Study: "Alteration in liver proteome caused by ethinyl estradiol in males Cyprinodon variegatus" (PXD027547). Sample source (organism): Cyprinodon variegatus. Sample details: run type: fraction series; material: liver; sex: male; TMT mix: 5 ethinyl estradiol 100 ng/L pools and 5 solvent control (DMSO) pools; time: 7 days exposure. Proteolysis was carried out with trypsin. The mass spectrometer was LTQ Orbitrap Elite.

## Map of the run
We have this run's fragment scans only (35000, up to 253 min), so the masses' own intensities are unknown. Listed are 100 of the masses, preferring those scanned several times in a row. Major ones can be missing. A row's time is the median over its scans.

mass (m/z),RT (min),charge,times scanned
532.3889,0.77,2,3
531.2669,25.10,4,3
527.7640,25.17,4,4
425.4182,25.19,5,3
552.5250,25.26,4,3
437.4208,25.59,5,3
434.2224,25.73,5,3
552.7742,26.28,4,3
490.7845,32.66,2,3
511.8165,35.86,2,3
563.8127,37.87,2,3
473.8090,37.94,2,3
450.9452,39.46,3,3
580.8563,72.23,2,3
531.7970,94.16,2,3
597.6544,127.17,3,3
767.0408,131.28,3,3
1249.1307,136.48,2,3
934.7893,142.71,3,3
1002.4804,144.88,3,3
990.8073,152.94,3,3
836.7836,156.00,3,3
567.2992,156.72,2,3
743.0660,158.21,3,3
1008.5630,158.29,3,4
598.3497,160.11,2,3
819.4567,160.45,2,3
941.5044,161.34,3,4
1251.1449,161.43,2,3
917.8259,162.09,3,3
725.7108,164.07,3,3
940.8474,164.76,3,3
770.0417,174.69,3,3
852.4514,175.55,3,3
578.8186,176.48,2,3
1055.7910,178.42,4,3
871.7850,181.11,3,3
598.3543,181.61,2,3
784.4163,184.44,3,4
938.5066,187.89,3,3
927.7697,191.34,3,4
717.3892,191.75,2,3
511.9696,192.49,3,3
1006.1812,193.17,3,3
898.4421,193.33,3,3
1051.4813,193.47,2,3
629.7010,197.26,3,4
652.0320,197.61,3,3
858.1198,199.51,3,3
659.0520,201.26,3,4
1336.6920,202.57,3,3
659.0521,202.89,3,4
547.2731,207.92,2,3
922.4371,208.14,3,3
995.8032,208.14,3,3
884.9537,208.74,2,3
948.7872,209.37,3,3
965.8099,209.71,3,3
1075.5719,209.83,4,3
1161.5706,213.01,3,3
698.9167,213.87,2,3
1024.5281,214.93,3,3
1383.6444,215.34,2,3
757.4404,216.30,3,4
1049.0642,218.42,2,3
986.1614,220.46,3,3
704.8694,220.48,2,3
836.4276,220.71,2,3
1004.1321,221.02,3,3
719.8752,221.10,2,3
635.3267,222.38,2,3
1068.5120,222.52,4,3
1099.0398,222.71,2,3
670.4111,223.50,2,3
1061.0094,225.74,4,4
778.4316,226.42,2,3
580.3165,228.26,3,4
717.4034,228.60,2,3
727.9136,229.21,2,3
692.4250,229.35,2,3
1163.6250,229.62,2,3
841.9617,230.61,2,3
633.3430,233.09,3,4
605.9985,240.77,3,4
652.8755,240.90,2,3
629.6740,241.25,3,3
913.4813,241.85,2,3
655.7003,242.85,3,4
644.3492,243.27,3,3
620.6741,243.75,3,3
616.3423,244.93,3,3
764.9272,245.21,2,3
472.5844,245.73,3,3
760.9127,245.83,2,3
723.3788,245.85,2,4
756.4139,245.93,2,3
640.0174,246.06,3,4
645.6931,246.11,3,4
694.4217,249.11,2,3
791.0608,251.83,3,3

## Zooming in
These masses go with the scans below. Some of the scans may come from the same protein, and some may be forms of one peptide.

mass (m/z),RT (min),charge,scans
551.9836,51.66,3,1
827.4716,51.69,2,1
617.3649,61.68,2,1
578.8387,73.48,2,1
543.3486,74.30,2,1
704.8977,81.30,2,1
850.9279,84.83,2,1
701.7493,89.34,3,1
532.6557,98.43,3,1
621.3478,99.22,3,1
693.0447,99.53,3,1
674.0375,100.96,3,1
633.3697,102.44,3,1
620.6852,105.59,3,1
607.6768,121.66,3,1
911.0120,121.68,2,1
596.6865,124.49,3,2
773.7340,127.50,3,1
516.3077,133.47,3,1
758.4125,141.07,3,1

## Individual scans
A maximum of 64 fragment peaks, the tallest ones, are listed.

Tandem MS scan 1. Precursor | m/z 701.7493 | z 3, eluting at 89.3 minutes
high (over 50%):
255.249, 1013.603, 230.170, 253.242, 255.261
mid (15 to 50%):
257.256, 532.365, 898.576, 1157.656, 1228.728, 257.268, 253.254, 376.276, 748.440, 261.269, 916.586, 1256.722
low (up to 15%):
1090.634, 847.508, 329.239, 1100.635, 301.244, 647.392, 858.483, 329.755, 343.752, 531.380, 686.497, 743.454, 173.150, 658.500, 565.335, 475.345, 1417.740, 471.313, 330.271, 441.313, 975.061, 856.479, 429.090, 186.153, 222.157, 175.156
Proposed sequence: (tmt)-VK(tmt)PDN(deam)SGVVTDGVK(tmt) - confident, 99%
Source protein: Electron transfer flavoprotein subunit beta (A0A3Q2DAM2)
Fragment assignments: 376.276 (y1); 475.345 (y2); 532.365 (y3); 647.392 (y4); 748.440 (y5); 847.508 (y6); 1090.634 (y9); 1417.740 (y12); 329.239 (b1); 686.497 (b2); 343.752 (b2^2+); 898.576 (b4); 1013.603 (b5); 1100.635 (b6); 1157.656 (b7); 1256.722 (b8); 301.244 (a1); 658.500 (a2); 1228.728 (a8); 230.170 (whole tag)

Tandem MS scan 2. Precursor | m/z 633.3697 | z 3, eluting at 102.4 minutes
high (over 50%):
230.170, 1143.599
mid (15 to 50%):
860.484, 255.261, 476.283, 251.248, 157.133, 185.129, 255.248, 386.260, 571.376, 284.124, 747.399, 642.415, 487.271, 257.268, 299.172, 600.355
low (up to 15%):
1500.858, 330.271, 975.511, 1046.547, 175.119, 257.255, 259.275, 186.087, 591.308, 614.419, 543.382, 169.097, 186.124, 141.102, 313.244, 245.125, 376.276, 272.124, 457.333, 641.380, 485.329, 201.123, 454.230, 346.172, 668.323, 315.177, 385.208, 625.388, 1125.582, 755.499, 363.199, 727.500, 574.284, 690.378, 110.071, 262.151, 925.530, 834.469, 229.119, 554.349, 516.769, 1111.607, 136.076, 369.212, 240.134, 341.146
Proposed sequence: IANVK(tmt)PADLGVDLTSR - confident, 99%
Source protein: Electron transfer flavoprotein subunit beta (A0A3Q2DAM2)
Fragment assignments: 175.119 (y1); 262.151 (y2); 363.199 (y3); 476.283 (y4); 591.308 (y5); 690.378 (y6); 747.399 (y7); 860.484 (y8); 975.511 (y9); 1046.547 (y10); 1143.599 (y11); 1500.858 (y12); 185.129 (b2); 299.172 (b3); 755.499 (b5); 245.125 (y2-17); 346.172 (y3-17); 574.284 (y5-17); 1125.582 (y11-18); 157.133 (a2); 727.500 (a5); 272.124 (internal-GVD); 284.124 (internal-PAD); 385.208 (internal-DLGV); 454.230 (internal-PADLG); 571.376 (internal-NVK(tmt)); 641.380 (internal-K(tmt)PAD); 642.415 (internal-ANVK(tmt)); 230.170 (whole tag)

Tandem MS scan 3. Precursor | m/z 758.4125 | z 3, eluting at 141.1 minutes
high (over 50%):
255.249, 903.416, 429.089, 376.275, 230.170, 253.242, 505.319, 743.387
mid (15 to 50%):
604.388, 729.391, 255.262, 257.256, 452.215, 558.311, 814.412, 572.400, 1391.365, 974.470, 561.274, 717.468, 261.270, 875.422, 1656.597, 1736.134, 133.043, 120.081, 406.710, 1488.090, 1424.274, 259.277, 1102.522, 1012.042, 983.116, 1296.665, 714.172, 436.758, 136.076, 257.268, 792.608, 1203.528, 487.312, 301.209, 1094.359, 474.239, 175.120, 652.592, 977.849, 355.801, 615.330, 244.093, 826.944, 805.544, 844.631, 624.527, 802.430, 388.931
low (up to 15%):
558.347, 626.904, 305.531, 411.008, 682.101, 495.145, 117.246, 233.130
Proposed sequence: (tmt)-AQEGQC(cam)PLSLQDLVEK(tmt) - confident, 99%
Source protein: Protein transport protein Sec31A (A0A3Q2GPF0)
Fragment assignments: 376.275 (y1); 505.319 (y2); 604.388 (y3); 717.468 (y4); 301.209 (b1); 558.311 (b3); 615.330 (b4); 743.387 (b5); 903.416 (b6); 487.312 (y2-18); 1296.665 (b10-17); 875.422 (a6); 133.043 (Imm-C(cam)); 230.170 (whole tag)
Looks chimeric with: (tmt)-EDSPVGPFLQNMPSEQIR, 3+, precursor 758.39. Ions: 175.120 (y1); 474.239 (b2); 561.274 (b3); 729.391 (y6); 814.412 (b6); 974.470 (y8)

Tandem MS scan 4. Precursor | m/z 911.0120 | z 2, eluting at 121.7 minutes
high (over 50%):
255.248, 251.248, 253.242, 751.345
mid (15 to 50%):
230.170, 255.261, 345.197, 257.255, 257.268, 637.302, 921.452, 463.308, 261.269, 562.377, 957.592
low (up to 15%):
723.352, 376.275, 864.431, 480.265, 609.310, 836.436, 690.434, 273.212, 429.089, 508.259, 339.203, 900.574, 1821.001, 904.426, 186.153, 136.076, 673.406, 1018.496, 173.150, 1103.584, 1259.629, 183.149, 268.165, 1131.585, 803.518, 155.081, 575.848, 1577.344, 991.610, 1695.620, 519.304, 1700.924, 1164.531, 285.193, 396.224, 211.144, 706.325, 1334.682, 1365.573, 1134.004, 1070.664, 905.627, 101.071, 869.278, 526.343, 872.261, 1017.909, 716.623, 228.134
Proposed sequence: (tmt)-DYENLGPLQVSK(tmt) - confident, 99%
Source protein: Electron transfer flavoprotein subunit beta (A0A3Q2DAM2)
Fragment assignments: 376.275 (y1); 463.308 (y2); 562.377 (y3); 690.434 (y4); 803.518 (y5); 900.574 (y6); 957.592 (y7); 1070.664 (y8); 345.197 (b1); 508.259 (b2); 637.302 (b3); 751.345 (b4); 864.431 (b5); 921.452 (b6); 1018.496 (b7); 1131.585 (b8); 673.406 (y4-17); 904.426 (b6-17); 480.265 (a2); 609.310 (a3); 723.352 (a4); 836.436 (a5); 268.165 (internal-LGP); 339.203 (internal-PLQ); 396.224 (internal-GPLQ); 101.071 (Imm-Q); 136.076 (Imm-Y); 230.170 (whole tag)

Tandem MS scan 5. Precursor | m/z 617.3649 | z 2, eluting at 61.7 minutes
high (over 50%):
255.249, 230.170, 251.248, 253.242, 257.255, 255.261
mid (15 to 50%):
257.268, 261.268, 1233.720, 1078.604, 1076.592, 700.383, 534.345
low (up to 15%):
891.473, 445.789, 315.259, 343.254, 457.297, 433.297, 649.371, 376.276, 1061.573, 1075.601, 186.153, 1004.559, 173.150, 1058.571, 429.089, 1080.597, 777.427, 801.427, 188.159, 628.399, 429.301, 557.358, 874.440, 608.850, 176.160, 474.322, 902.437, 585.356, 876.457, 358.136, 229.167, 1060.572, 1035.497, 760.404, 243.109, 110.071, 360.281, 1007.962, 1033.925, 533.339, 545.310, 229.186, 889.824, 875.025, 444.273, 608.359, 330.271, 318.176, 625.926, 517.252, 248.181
Proposed sequence: (tmt)-LNQDTGK(tmt) - confident, 99%
Source protein: UDP-N-acetylglucosamine--dolichyl-phosphate N-acetylglucosaminephosphotransferase (A0A3Q2CXT6)
Fragment assignments: 376.276 (y1); 433.297 (y2); 534.345 (y3); 649.371 (y4); 777.427 (y5); 891.473 (y6); 343.254 (b1); 457.297 (b2); 585.356 (b3); 700.383 (b4); 801.427 (b5); 760.404 (y5-17); 874.440 (y6-17); 315.259 (a1); 429.301 (a2); 557.358 (a3); 608.359 (precursor-18^2+); 608.850 (precursor-17^2+); 1233.720 (precursor); 230.170 (whole tag)

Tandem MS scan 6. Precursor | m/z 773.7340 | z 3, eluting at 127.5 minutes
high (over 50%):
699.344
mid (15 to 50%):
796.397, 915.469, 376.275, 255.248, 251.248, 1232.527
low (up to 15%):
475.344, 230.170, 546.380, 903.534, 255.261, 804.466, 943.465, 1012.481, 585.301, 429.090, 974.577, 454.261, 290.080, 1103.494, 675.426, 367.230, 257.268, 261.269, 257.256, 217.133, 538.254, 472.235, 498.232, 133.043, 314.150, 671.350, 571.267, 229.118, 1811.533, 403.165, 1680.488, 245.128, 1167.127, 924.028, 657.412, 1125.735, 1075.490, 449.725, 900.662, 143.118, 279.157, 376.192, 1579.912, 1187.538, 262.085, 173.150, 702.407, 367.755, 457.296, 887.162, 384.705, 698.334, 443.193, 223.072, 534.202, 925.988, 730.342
Proposed sequence: (tmt)-HSMNPFC(cam)EIAVEEAVK(tmt) - confident, 99%
Source protein: Electron transfer flavoprotein subunit beta (A0A3Q2DAM2)
Fragment assignments: 376.275 (y1); 475.344 (y2); 546.380 (y3); 675.426 (y4); 804.466 (y5); 903.534 (y6); 974.577 (y7); 367.230 (b1); 454.261 (b2); 585.301 (b3); 699.344 (b4); 796.397 (b5); 943.465 (b6); 472.235 (b6^2+); 1103.494 (b7); 1232.527 (b8); 657.412 (y4-18); 671.350 (a4); 915.469 (a6); 217.133 (internal-PF-28); 229.118 (internal-VE); 245.128 (internal-PF); 262.085 (internal-C(cam)E-28); 290.080 (internal-C(cam)E); 403.165 (internal-C(cam)EI); 534.202 (internal-PFC(cam)E); 133.043 (Imm-C(cam)); 230.170 (whole tag)

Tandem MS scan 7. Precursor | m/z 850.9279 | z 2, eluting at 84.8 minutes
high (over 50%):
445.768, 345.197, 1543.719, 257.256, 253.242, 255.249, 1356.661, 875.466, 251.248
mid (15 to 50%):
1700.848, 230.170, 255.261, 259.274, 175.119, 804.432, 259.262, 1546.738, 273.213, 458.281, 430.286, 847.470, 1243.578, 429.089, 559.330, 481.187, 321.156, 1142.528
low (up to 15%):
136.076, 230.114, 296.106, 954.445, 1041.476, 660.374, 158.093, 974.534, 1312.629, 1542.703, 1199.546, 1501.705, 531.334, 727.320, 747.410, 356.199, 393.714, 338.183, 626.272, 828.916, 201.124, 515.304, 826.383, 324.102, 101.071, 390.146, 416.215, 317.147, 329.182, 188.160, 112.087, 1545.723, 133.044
Proposed sequence: (tmt)-DLTTSGAVTQC(cam)YR - confident, 99%
Source protein: 60S ribosomal protein L18a (A0A3Q2DED9)
Fragment assignments: 175.119 (y1); 338.183 (y2); 626.272 (y4); 727.320 (y5); 826.383 (y6); 954.445 (y8); 1041.476 (y9); 1142.528 (y10); 1243.578 (y11); 1356.661 (y12); 345.197 (b1); 458.281 (b2); 559.330 (b3); 660.374 (b4); 747.410 (b5); 804.432 (b6); 875.466 (b7); 974.534 (b8); 158.093 (y1-17); 321.156 (y2-17); 481.187 (y3-17); 430.286 (a2); 531.334 (a3); 847.470 (a7); 1700.848 (precursor); 317.147 (internal-TSGA); 329.182 (internal-VTQ); 390.146 (internal-TQC(cam)); 101.071 (Imm-Q); 112.087 (Imm-R-17); 133.044 (Imm-C(cam)); 136.076 (Imm-Y); 230.170 (whole tag)

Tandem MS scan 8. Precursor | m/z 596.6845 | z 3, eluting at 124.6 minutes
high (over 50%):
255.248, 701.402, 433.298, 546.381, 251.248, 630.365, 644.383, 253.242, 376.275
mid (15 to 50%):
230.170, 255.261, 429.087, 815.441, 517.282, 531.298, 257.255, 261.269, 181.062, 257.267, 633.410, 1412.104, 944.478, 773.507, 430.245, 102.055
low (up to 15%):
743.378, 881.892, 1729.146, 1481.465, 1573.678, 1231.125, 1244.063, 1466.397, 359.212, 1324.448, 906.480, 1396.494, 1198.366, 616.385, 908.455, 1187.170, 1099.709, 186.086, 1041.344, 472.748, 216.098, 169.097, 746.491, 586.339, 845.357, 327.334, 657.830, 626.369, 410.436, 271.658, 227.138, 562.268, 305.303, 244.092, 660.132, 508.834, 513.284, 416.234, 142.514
Proposed sequence: (tmt)-DATLANEANILGK(tmt) - fairly confident, 90%
Source protein: Eukaryotic translation initiation factor 4E family member 3 (A0A3Q2EGU1)
Fragment assignments: 376.275 (y1); 433.298 (y2); 546.381 (y3); 773.507 (y5); 416.234 (b2); 517.282 (b3); 630.365 (b4); 701.402 (b5); 815.441 (b6); 944.478 (b7); 102.055 (Imm-E); 230.170 (whole tag)
Looks chimeric with: (tmt)-EATIPAETLSGLK(tmt), 3+, precursor 596.69. Ions: 531.298 (b3); 633.410 (y4); 644.383 (b4); 746.491 (y5)

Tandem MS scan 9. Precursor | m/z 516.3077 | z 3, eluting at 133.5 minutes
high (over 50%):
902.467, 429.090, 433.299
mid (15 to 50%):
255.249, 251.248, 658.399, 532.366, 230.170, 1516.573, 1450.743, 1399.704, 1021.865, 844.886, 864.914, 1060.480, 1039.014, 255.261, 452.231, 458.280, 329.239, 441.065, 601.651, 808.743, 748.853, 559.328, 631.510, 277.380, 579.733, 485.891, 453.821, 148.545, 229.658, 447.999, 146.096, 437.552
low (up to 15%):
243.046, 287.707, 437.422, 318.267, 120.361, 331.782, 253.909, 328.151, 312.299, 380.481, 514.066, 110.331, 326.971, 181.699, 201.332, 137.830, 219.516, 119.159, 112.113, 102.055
Proposed sequence: (tmt)-VETVEDLVGK(tmt) - confident, 99%
Source protein: Electron transfer flavoprotein subunit beta (A0A3Q2DAM2)
Fragment assignments: 433.299 (y2); 532.366 (y3); 329.239 (b1); 458.280 (b2); 559.328 (b3); 658.399 (b4); 902.467 (b6); 102.055 (Imm-E); 230.170 (whole tag)

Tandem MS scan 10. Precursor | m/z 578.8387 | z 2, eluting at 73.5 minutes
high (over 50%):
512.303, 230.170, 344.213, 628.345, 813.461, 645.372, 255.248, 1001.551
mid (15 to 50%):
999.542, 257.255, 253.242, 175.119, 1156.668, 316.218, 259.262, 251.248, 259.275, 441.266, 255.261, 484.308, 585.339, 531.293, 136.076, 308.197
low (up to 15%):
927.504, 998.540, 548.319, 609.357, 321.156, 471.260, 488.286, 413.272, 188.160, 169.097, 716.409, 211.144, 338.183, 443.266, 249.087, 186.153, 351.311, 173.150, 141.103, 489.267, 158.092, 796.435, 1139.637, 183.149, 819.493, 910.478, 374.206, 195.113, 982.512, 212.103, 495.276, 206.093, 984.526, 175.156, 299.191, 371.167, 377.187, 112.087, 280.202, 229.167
Proposed sequence: (tmt)-NPAPPLYR - confident, 99%
Source protein: 60S ribosomal protein L18a (A0A3Q2DED9)
Fragment assignments: 175.119 (y1); 338.183 (y2); 548.319 (y4); 645.372 (y5); 716.409 (y6); 813.461 (y7); 344.213 (b1); 441.266 (b2); 512.303 (b3); 609.357 (b4); 819.493 (b6); 158.092 (y1-17); 321.156 (y2-17); 531.293 (y4-17); 628.345 (y5-17); 796.435 (y7-17); 495.276 (b3-17); 316.218 (a1); 413.272 (a2); 484.308 (a3); 1156.668 (precursor); 141.103 (internal-PA-28); 169.097 (internal-PA); 183.149 (internal-PL-28); 195.113 (internal-PP); 211.144 (internal-PL); 308.197 (internal-PPL); 374.206 (internal-PLY); 471.260 (internal-PPLY); 112.087 (Imm-R-17); 136.076 (Imm-Y); 230.170 (whole tag)

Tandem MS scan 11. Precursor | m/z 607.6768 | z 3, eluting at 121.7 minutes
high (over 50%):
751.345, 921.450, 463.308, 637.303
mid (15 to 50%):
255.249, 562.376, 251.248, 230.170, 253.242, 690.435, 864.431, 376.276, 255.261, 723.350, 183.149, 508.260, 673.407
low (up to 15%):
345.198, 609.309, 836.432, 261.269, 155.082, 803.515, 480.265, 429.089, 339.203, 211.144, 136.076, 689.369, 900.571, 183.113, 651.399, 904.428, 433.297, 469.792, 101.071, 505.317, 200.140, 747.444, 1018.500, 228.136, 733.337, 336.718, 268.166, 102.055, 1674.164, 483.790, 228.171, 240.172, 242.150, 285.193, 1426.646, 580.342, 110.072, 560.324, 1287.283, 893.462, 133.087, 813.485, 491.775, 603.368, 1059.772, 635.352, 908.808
Same neutral mass as scan 4, at another charge and at about the same time. The peaks in common include that scan's b6, b7, y1, y2, y3, y4, y5 and y6.
Proposed sequence: (tmt)-DYENLGPLQVSK(tmt) - confident, 99%
Source protein: Electron transfer flavoprotein subunit beta (A0A3Q2DAM2)
Fragment assignments: 376.276 (y1); 463.308 (y2); 562.376 (y3); 690.435 (y4); 803.515 (y5); 900.571 (y6); 345.198 (b1); 508.260 (b2); 637.303 (b3); 751.345 (b4); 864.431 (b5); 921.450 (b6); 1018.500 (b7); 673.407 (y4-17); 336.718 (y4-18^2+); 733.337 (b4-18); 904.428 (b6-17); 480.265 (a2); 609.309 (a3); 723.350 (a4); 836.432 (a5); 893.462 (a6); 155.082 (internal-GP); 183.149 (internal-PL-28); 200.140 (internal-NL-28); 211.144 (internal-PL); 228.136 (internal-NL); 242.150 (internal-LQ); 268.166 (internal-LGP); 339.203 (internal-PLQ); 101.071 (Imm-Q); 102.055 (Imm-E); 136.076 (Imm-Y); 230.170 (whole tag)

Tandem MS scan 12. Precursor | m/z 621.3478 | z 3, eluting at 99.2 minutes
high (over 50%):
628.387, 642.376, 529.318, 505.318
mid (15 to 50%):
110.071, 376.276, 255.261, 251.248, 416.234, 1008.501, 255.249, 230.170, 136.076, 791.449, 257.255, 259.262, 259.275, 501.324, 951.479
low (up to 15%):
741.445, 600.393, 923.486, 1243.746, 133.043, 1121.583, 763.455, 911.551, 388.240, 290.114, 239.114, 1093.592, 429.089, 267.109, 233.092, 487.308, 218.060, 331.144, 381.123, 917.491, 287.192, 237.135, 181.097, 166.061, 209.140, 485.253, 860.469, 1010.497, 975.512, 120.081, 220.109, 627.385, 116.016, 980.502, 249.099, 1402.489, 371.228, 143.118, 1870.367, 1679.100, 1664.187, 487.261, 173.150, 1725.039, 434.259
Proposed sequence: (tmt)-GEIVYC(cam)GLVHEK(tmt) - confident, 99%
Source protein: 60S ribosomal protein L18a (A0A3Q2DED9)
Fragment assignments: 376.276 (y1); 505.318 (y2); 642.376 (y3); 741.445 (y4); 371.228 (y4^2+); 911.551 (y6); 287.192 (b1); 416.234 (b2); 529.318 (b3); 628.387 (b4); 791.449 (b5); 951.479 (b6); 1008.501 (b7); 1121.583 (b8); 487.308 (y2-18); 388.240 (a2); 501.324 (a3); 600.393 (a4); 763.455 (a5); 923.486 (a6); 980.502 (a7); 1093.592 (a8); 209.140 (internal-VH-28); 218.060 (internal-C(cam)G); 237.135 (internal-VH); 239.114 (internal-HE-28); 249.099 (internal-HE-18); 267.109 (internal-HE); 331.144 (internal-C(cam)GL); 381.123 (internal-YC(cam)G); 110.071 (Imm-H); 133.043 (Imm-C(cam)); 136.076 (Imm-Y); 230.170 (whole tag)

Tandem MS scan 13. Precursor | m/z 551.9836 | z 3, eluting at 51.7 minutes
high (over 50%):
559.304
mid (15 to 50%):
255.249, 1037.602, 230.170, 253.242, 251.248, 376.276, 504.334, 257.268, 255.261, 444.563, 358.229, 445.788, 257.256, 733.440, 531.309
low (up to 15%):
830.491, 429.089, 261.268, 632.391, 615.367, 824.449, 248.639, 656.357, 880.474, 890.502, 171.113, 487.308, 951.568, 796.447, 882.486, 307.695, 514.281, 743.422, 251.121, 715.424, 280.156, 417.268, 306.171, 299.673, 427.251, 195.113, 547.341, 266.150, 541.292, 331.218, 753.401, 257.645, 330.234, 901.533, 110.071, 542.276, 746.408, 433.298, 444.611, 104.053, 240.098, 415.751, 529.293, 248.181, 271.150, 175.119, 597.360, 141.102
Proposed sequence: (tmt)-QSNPPAPTQQK(tmt) - confident, 99%
Source protein: Protein LYRIC-like (A0A3Q2EIF1)
Fragment assignments: 376.276 (y1); 504.334 (y2); 632.391 (y3); 733.440 (y4); 830.491 (y5); 415.751 (y5^2+); 901.533 (y6); 358.229 (b1); 559.304 (b3); 656.357 (b4); 753.401 (b5); 824.449 (b6); 487.308 (y2-17); 615.367 (y3-17); 715.424 (y4-18); 427.251 (b2-18); 541.292 (b3-18); 542.276 (b3-17); 330.234 (a1); 417.268 (a2); 531.309 (a3); 796.447 (a6); 266.150 (internal-PPA); 230.170 (whole tag)

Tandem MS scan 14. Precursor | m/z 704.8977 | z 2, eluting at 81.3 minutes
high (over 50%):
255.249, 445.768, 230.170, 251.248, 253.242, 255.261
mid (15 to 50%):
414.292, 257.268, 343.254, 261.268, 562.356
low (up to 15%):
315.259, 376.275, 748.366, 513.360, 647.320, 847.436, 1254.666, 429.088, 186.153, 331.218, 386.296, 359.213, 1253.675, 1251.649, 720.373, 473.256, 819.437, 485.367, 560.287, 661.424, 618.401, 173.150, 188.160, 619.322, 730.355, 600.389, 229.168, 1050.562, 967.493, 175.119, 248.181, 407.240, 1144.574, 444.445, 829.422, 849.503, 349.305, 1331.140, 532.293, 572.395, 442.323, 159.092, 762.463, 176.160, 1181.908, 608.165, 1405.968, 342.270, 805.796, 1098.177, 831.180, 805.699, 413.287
Proposed sequence: (tmt)-ENSSTVWK(tmt) - fairly confident, 90%
Source protein: Eukaryotic translation initiation factor 4E family member 3 (A0A3Q2EGU1)
Fragment assignments: 376.275 (y1); 562.356 (y2); 661.424 (y3); 849.503 (y5); 359.213 (b1); 473.256 (b2); 560.287 (b3); 647.320 (b4); 748.366 (b5); 847.436 (b6); 730.355 (b5-18); 829.422 (b6-18); 331.218 (a1); 532.293 (a3); 619.322 (a4); 720.373 (a5); 819.437 (a6); 159.092 (Imm-W); 230.170 (whole tag)

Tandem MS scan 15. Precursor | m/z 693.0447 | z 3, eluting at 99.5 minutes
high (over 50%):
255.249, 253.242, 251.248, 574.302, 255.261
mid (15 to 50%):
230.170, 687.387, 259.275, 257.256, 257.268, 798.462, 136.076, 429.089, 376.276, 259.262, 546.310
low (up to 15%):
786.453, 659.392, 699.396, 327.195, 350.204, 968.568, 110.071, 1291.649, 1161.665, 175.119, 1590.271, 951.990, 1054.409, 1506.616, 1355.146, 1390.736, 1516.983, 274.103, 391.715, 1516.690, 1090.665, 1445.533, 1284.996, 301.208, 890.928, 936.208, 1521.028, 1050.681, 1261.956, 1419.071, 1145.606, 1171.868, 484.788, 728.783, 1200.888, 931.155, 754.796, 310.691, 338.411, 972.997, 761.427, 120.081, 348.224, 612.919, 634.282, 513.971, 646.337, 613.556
Proposed sequence: (tmt)-ASGEIVYC(cam)GLVH(cam)EK(tmt) - leaning, 70%; alternatively another sequence or form - doubtful, 30%
Source protein: 60S ribosomal protein L18a (A0A3Q2DED9), if the peptide is right
Fragment assignments: 376.276 (y1); 699.396 (y3); 350.204 (y3^2+); 798.462 (y4); 968.568 (y6); 484.788 (y6^2+); 1291.649 (y8); 646.337 (y8^2+); 1390.736 (y9); 301.208 (b1); 574.302 (b4); 687.387 (b5); 786.453 (b6); 546.310 (a4); 659.392 (a5); 274.103 (internal-SGE); 110.071 (Imm-H); 136.076 (Imm-Y); 230.170 (whole tag)

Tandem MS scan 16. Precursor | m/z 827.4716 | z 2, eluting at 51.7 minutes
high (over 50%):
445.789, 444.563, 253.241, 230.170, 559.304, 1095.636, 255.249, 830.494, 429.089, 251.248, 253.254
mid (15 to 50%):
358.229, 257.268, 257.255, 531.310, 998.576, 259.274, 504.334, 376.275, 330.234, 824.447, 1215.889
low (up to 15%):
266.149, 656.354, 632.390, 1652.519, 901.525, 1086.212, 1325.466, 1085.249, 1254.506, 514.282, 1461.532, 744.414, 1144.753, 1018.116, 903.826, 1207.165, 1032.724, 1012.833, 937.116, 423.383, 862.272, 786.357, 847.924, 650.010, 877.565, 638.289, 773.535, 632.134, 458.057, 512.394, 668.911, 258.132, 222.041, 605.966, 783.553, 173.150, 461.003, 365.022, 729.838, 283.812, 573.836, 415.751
The same neutral mass as scan 13, in a different charge state and at about the same time. Recurring here: scan 13's b4, b6, y1, y2, y3, y5, y5^2+ and y6.
Proposed sequence: (tmt)-QSNPPAPTQQK(tmt) - confident, 99%
Source protein: Protein LYRIC-like (A0A3Q2EIF1)
Fragment assignments: 376.275 (y1); 504.334 (y2); 632.390 (y3); 830.494 (y5); 415.751 (y5^2+); 901.525 (y6); 998.576 (y7); 1095.636 (y8); 358.229 (b1); 559.304 (b3); 656.354 (b4); 824.447 (b6); 330.234 (a1); 531.310 (a3); 266.149 (internal-PPA); 230.170 (whole tag)

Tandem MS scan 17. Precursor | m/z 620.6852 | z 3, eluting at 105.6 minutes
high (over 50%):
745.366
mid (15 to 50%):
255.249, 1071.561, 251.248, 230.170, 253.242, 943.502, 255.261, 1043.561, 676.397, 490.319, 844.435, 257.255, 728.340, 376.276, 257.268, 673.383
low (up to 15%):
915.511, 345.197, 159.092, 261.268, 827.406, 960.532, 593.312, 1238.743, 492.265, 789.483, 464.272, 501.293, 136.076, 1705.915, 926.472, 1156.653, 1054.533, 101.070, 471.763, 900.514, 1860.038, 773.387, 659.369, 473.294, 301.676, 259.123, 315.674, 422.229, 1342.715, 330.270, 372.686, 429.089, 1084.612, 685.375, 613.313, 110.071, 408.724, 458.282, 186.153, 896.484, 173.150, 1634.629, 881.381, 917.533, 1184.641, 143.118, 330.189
Proposed sequence: (tmt)-DREDVVQIWNK(tmt) - confident, 99%
Source protein: Eukaryotic translation initiation factor 4E family member 3 (A0A3Q2EGU1)
Fragment assignments: 376.276 (y1); 490.319 (y2); 676.397 (y3); 789.483 (y4); 917.533 (y5); 345.197 (b1); 501.293 (b2); 315.674 (b3^2+); 745.366 (b4); 844.435 (b5); 943.502 (b6); 1071.561 (b7); 1184.641 (b8); 659.369 (y3-17); 330.189 (y3-17^2+); 900.514 (y5-17); 1342.715 (y9-17); 613.313 (b3-17); 728.340 (b4-17); 827.406 (b5-17); 926.472 (b6-17); 1054.533 (b7-17); 915.511 (a6); 1043.561 (a7); 1156.653 (a8); 1860.038 (precursor); 101.070 (Imm-Q); 159.092 (Imm-W); 230.170 (whole tag)

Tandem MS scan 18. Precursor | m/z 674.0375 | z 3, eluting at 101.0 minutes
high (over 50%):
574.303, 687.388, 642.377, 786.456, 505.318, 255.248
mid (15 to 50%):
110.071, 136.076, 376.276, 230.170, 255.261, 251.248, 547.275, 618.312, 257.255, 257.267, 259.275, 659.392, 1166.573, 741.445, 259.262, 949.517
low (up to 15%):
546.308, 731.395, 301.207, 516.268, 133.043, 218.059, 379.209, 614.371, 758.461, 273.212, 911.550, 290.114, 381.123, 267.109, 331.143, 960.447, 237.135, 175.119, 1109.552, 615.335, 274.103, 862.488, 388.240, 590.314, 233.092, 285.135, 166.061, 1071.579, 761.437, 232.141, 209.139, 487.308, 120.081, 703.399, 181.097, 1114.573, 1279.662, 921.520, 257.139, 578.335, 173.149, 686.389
Against scan 12, the neutral mass is about 158.07 Da heavier. Recurring here: scan 12's y1, y2, y3, y4 and y6. Moved by the same mass: that scan's b2 to 574.303 (b4 here), b3 to 687.388 (b5 here), b4 to 786.456 (b6 here), b5 to 949.517 (b7 here), b6 to 1109.552 (b8 here).
Proposed sequence: (tmt)-ASGEIVYC(cam)GLVHEK(tmt) - confident, 99%
Source protein: 60S ribosomal protein L18a (A0A3Q2DED9)
Fragment assignments: 376.276 (y1); 505.318 (y2); 642.377 (y3); 741.445 (y4); 911.550 (y6); 1071.579 (y7); 301.207 (b1); 388.240 (b2); 574.303 (b4); 687.388 (b5); 786.456 (b6); 949.517 (b7); 1109.552 (b8); 1166.573 (b9); 1279.662 (b10); 487.308 (y2-18); 273.212 (a1); 546.308 (a4); 659.392 (a5); 758.461 (a6); 921.520 (a7); 209.139 (internal-VH-28); 218.059 (internal-C(cam)G); 237.135 (internal-VH); 267.109 (internal-HE); 274.103 (internal-SGE); 331.143 (internal-C(cam)GL); 381.123 (internal-YC(cam)G); 110.071 (Imm-H); 133.043 (Imm-C(cam)); 136.076 (Imm-Y); 230.170 (whole tag)

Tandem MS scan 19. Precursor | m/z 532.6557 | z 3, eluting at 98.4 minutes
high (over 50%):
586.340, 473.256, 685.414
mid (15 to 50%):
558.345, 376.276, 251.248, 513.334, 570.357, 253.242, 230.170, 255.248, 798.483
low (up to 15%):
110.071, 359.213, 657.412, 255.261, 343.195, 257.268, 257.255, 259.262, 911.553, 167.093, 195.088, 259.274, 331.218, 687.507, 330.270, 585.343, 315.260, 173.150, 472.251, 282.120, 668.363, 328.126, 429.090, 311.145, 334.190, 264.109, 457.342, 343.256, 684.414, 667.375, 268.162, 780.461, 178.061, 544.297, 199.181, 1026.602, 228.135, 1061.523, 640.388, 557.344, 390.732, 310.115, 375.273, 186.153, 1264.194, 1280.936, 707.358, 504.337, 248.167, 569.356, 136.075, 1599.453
Proposed sequence: (tmt)-ENLVILN(deam)GHK(tmt) - confident, 99%
Source protein: Cytochrome P450, family 2, subfamily N, polypeptide 13 (A0A3Q2GJ50)
Fragment assignments: 376.276 (y1); 513.334 (y2); 570.357 (y3); 343.195 (y4^2+); 911.553 (y6); 359.213 (b1); 473.256 (b2); 586.340 (b3); 685.414 (b4); 1026.602 (b7); 667.375 (y4-18); 668.363 (y4-17); 331.218 (a1); 558.345 (a3); 657.412 (a4); 798.483 (precursor^2+); 167.093 (internal-GH-28); 195.088 (internal-GH); 228.135 (internal-NL); 310.115 (internal-N(deam)GH); 110.071 (Imm-H); 230.170 (whole tag)

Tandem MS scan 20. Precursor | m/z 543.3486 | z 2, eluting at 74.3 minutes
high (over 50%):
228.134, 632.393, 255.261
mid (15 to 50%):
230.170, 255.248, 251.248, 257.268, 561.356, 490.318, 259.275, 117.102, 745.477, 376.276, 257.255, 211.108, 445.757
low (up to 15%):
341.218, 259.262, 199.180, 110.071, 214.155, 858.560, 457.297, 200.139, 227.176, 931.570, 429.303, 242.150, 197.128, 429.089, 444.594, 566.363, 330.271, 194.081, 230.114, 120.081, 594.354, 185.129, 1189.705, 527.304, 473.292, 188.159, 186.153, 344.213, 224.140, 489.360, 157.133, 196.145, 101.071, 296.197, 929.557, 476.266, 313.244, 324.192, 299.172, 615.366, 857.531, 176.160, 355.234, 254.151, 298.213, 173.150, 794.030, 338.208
Proposed sequence: VQLIAANK(tmt) - confident, 99%
Source protein: 60S ribosomal protein L18a (A0A3Q2DED9)
Fragment assignments: 376.276 (y1); 490.318 (y2); 561.356 (y3); 632.393 (y4); 745.477 (y5); 858.560 (y6); 228.134 (b2); 341.218 (b3); 473.292 (y2-17); 615.366 (y4-17); 211.108 (b2-17); 324.192 (b3-17); 200.139 (a2); 157.133 (internal-IA-28); 185.129 (internal-IA); 199.180 (internal-LI-28); 214.155 (internal-QL-28); 227.176 (internal-LI); 242.150 (internal-QL); 298.213 (internal-LIA); 355.234 (internal-QLI); 101.071 (Imm-Q); 230.170 (whole tag)

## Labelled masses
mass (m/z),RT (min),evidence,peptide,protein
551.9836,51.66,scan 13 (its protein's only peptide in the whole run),(tmt)-QSNPPAPTQQK(tmt),Protein LYRIC-like (A0A3Q2EIF1) (rests on one peptide)
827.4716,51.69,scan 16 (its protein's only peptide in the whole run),(tmt)-QSNPPAPTQQK(tmt),Protein LYRIC-like (A0A3Q2EIF1) (rests on one peptide)
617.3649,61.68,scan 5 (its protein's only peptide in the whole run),(tmt)-LNQDTGK(tmt),UDP-N-acetylglucosamine--dolichyl-phosphate N-acetylglucosaminephosphotransferase (A0A3Q2CXT6) (rests on one peptide)
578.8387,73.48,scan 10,(tmt)-NPAPPLYR,60S ribosomal protein L18a (A0A3Q2DED9)
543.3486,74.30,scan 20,VQLIAANK(tmt),60S ribosomal protein L18a (A0A3Q2DED9)
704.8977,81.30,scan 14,(tmt)-ENSSTVWK(tmt),Eukaryotic translation initiation factor 4E family member 3 (A0A3Q2EGU1)
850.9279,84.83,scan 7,(tmt)-DLTTSGAVTQC(cam)YR,60S ribosomal protein L18a (A0A3Q2DED9)
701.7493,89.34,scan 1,(tmt)-VK(tmt)PDN(deam)SGVVTDGVK(tmt),Electron transfer flavoprotein subunit beta (A0A3Q2DAM2)
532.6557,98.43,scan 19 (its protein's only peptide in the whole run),(tmt)-ENLVILN(deam)GHK(tmt),"Cytochrome P450, family 2, subfamily N, polypeptide 13 (A0A3Q2GJ50) (rests on one peptide)"
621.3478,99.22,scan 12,(tmt)-GEIVYC(cam)GLVHEK(tmt),60S ribosomal protein L18a (A0A3Q2DED9)
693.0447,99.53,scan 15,(tmt)-ASGEIVYC(cam)GLVH(cam)EK(tmt) (uncertain),"60S ribosomal protein L18a (A0A3Q2DED9), if the peptide is right"
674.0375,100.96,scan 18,(tmt)-ASGEIVYC(cam)GLVHEK(tmt),60S ribosomal protein L18a (A0A3Q2DED9)
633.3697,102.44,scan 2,IANVK(tmt)PADLGVDLTSR,Electron transfer flavoprotein subunit beta (A0A3Q2DAM2)
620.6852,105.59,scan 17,(tmt)-DREDVVQIWNK(tmt),Eukaryotic translation initiation factor 4E family member 3 (A0A3Q2EGU1)
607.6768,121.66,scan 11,(tmt)-DYENLGPLQVSK(tmt),Electron transfer flavoprotein subunit beta (A0A3Q2DAM2)
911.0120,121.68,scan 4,(tmt)-DYENLGPLQVSK(tmt),Electron transfer flavoprotein subunit beta (A0A3Q2DAM2)
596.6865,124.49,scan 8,(tmt)-DATLANEANILGK(tmt),Eukaryotic translation initiation factor 4E family member 3 (A0A3Q2EGU1)
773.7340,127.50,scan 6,(tmt)-HSMNPFC(cam)EIAVEEAVK(tmt),Electron transfer flavoprotein subunit beta (A0A3Q2DAM2)
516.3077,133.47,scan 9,(tmt)-VETVEDLVGK(tmt),Electron transfer flavoprotein subunit beta (A0A3Q2DAM2)
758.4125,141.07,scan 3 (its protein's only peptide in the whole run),(tmt)-AQEGQC(cam)PLSLQDLVEK(tmt),Protein transport protein Sec31A (A0A3Q2GPF0) (rests on one peptide)

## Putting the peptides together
- Scans 1, 2, 4, 6, 9 and 11: 5 peptides of Electron transfer flavoprotein subunit beta (A0A3Q2DAM2). These scans cover residues 21-50, 94-105, 205-220 and 238-247 of its 254 residues.
- Scans 7, 10, 12, 18 and 20: 5 peptides of 60S ribosomal protein L18a (A0A3Q2DED9). These scans cover residues 22-29, 57-70, 99-111 and 129-136 of its 176 residues. Scan 15 may belong here too.
- Scans 8, 14 and 17: 3 peptides of Eukaryotic translation initiation factor 4E family member 3 (A0A3Q2EGU1). These scans cover residues 133-140 and 170-193 of its 225 residues.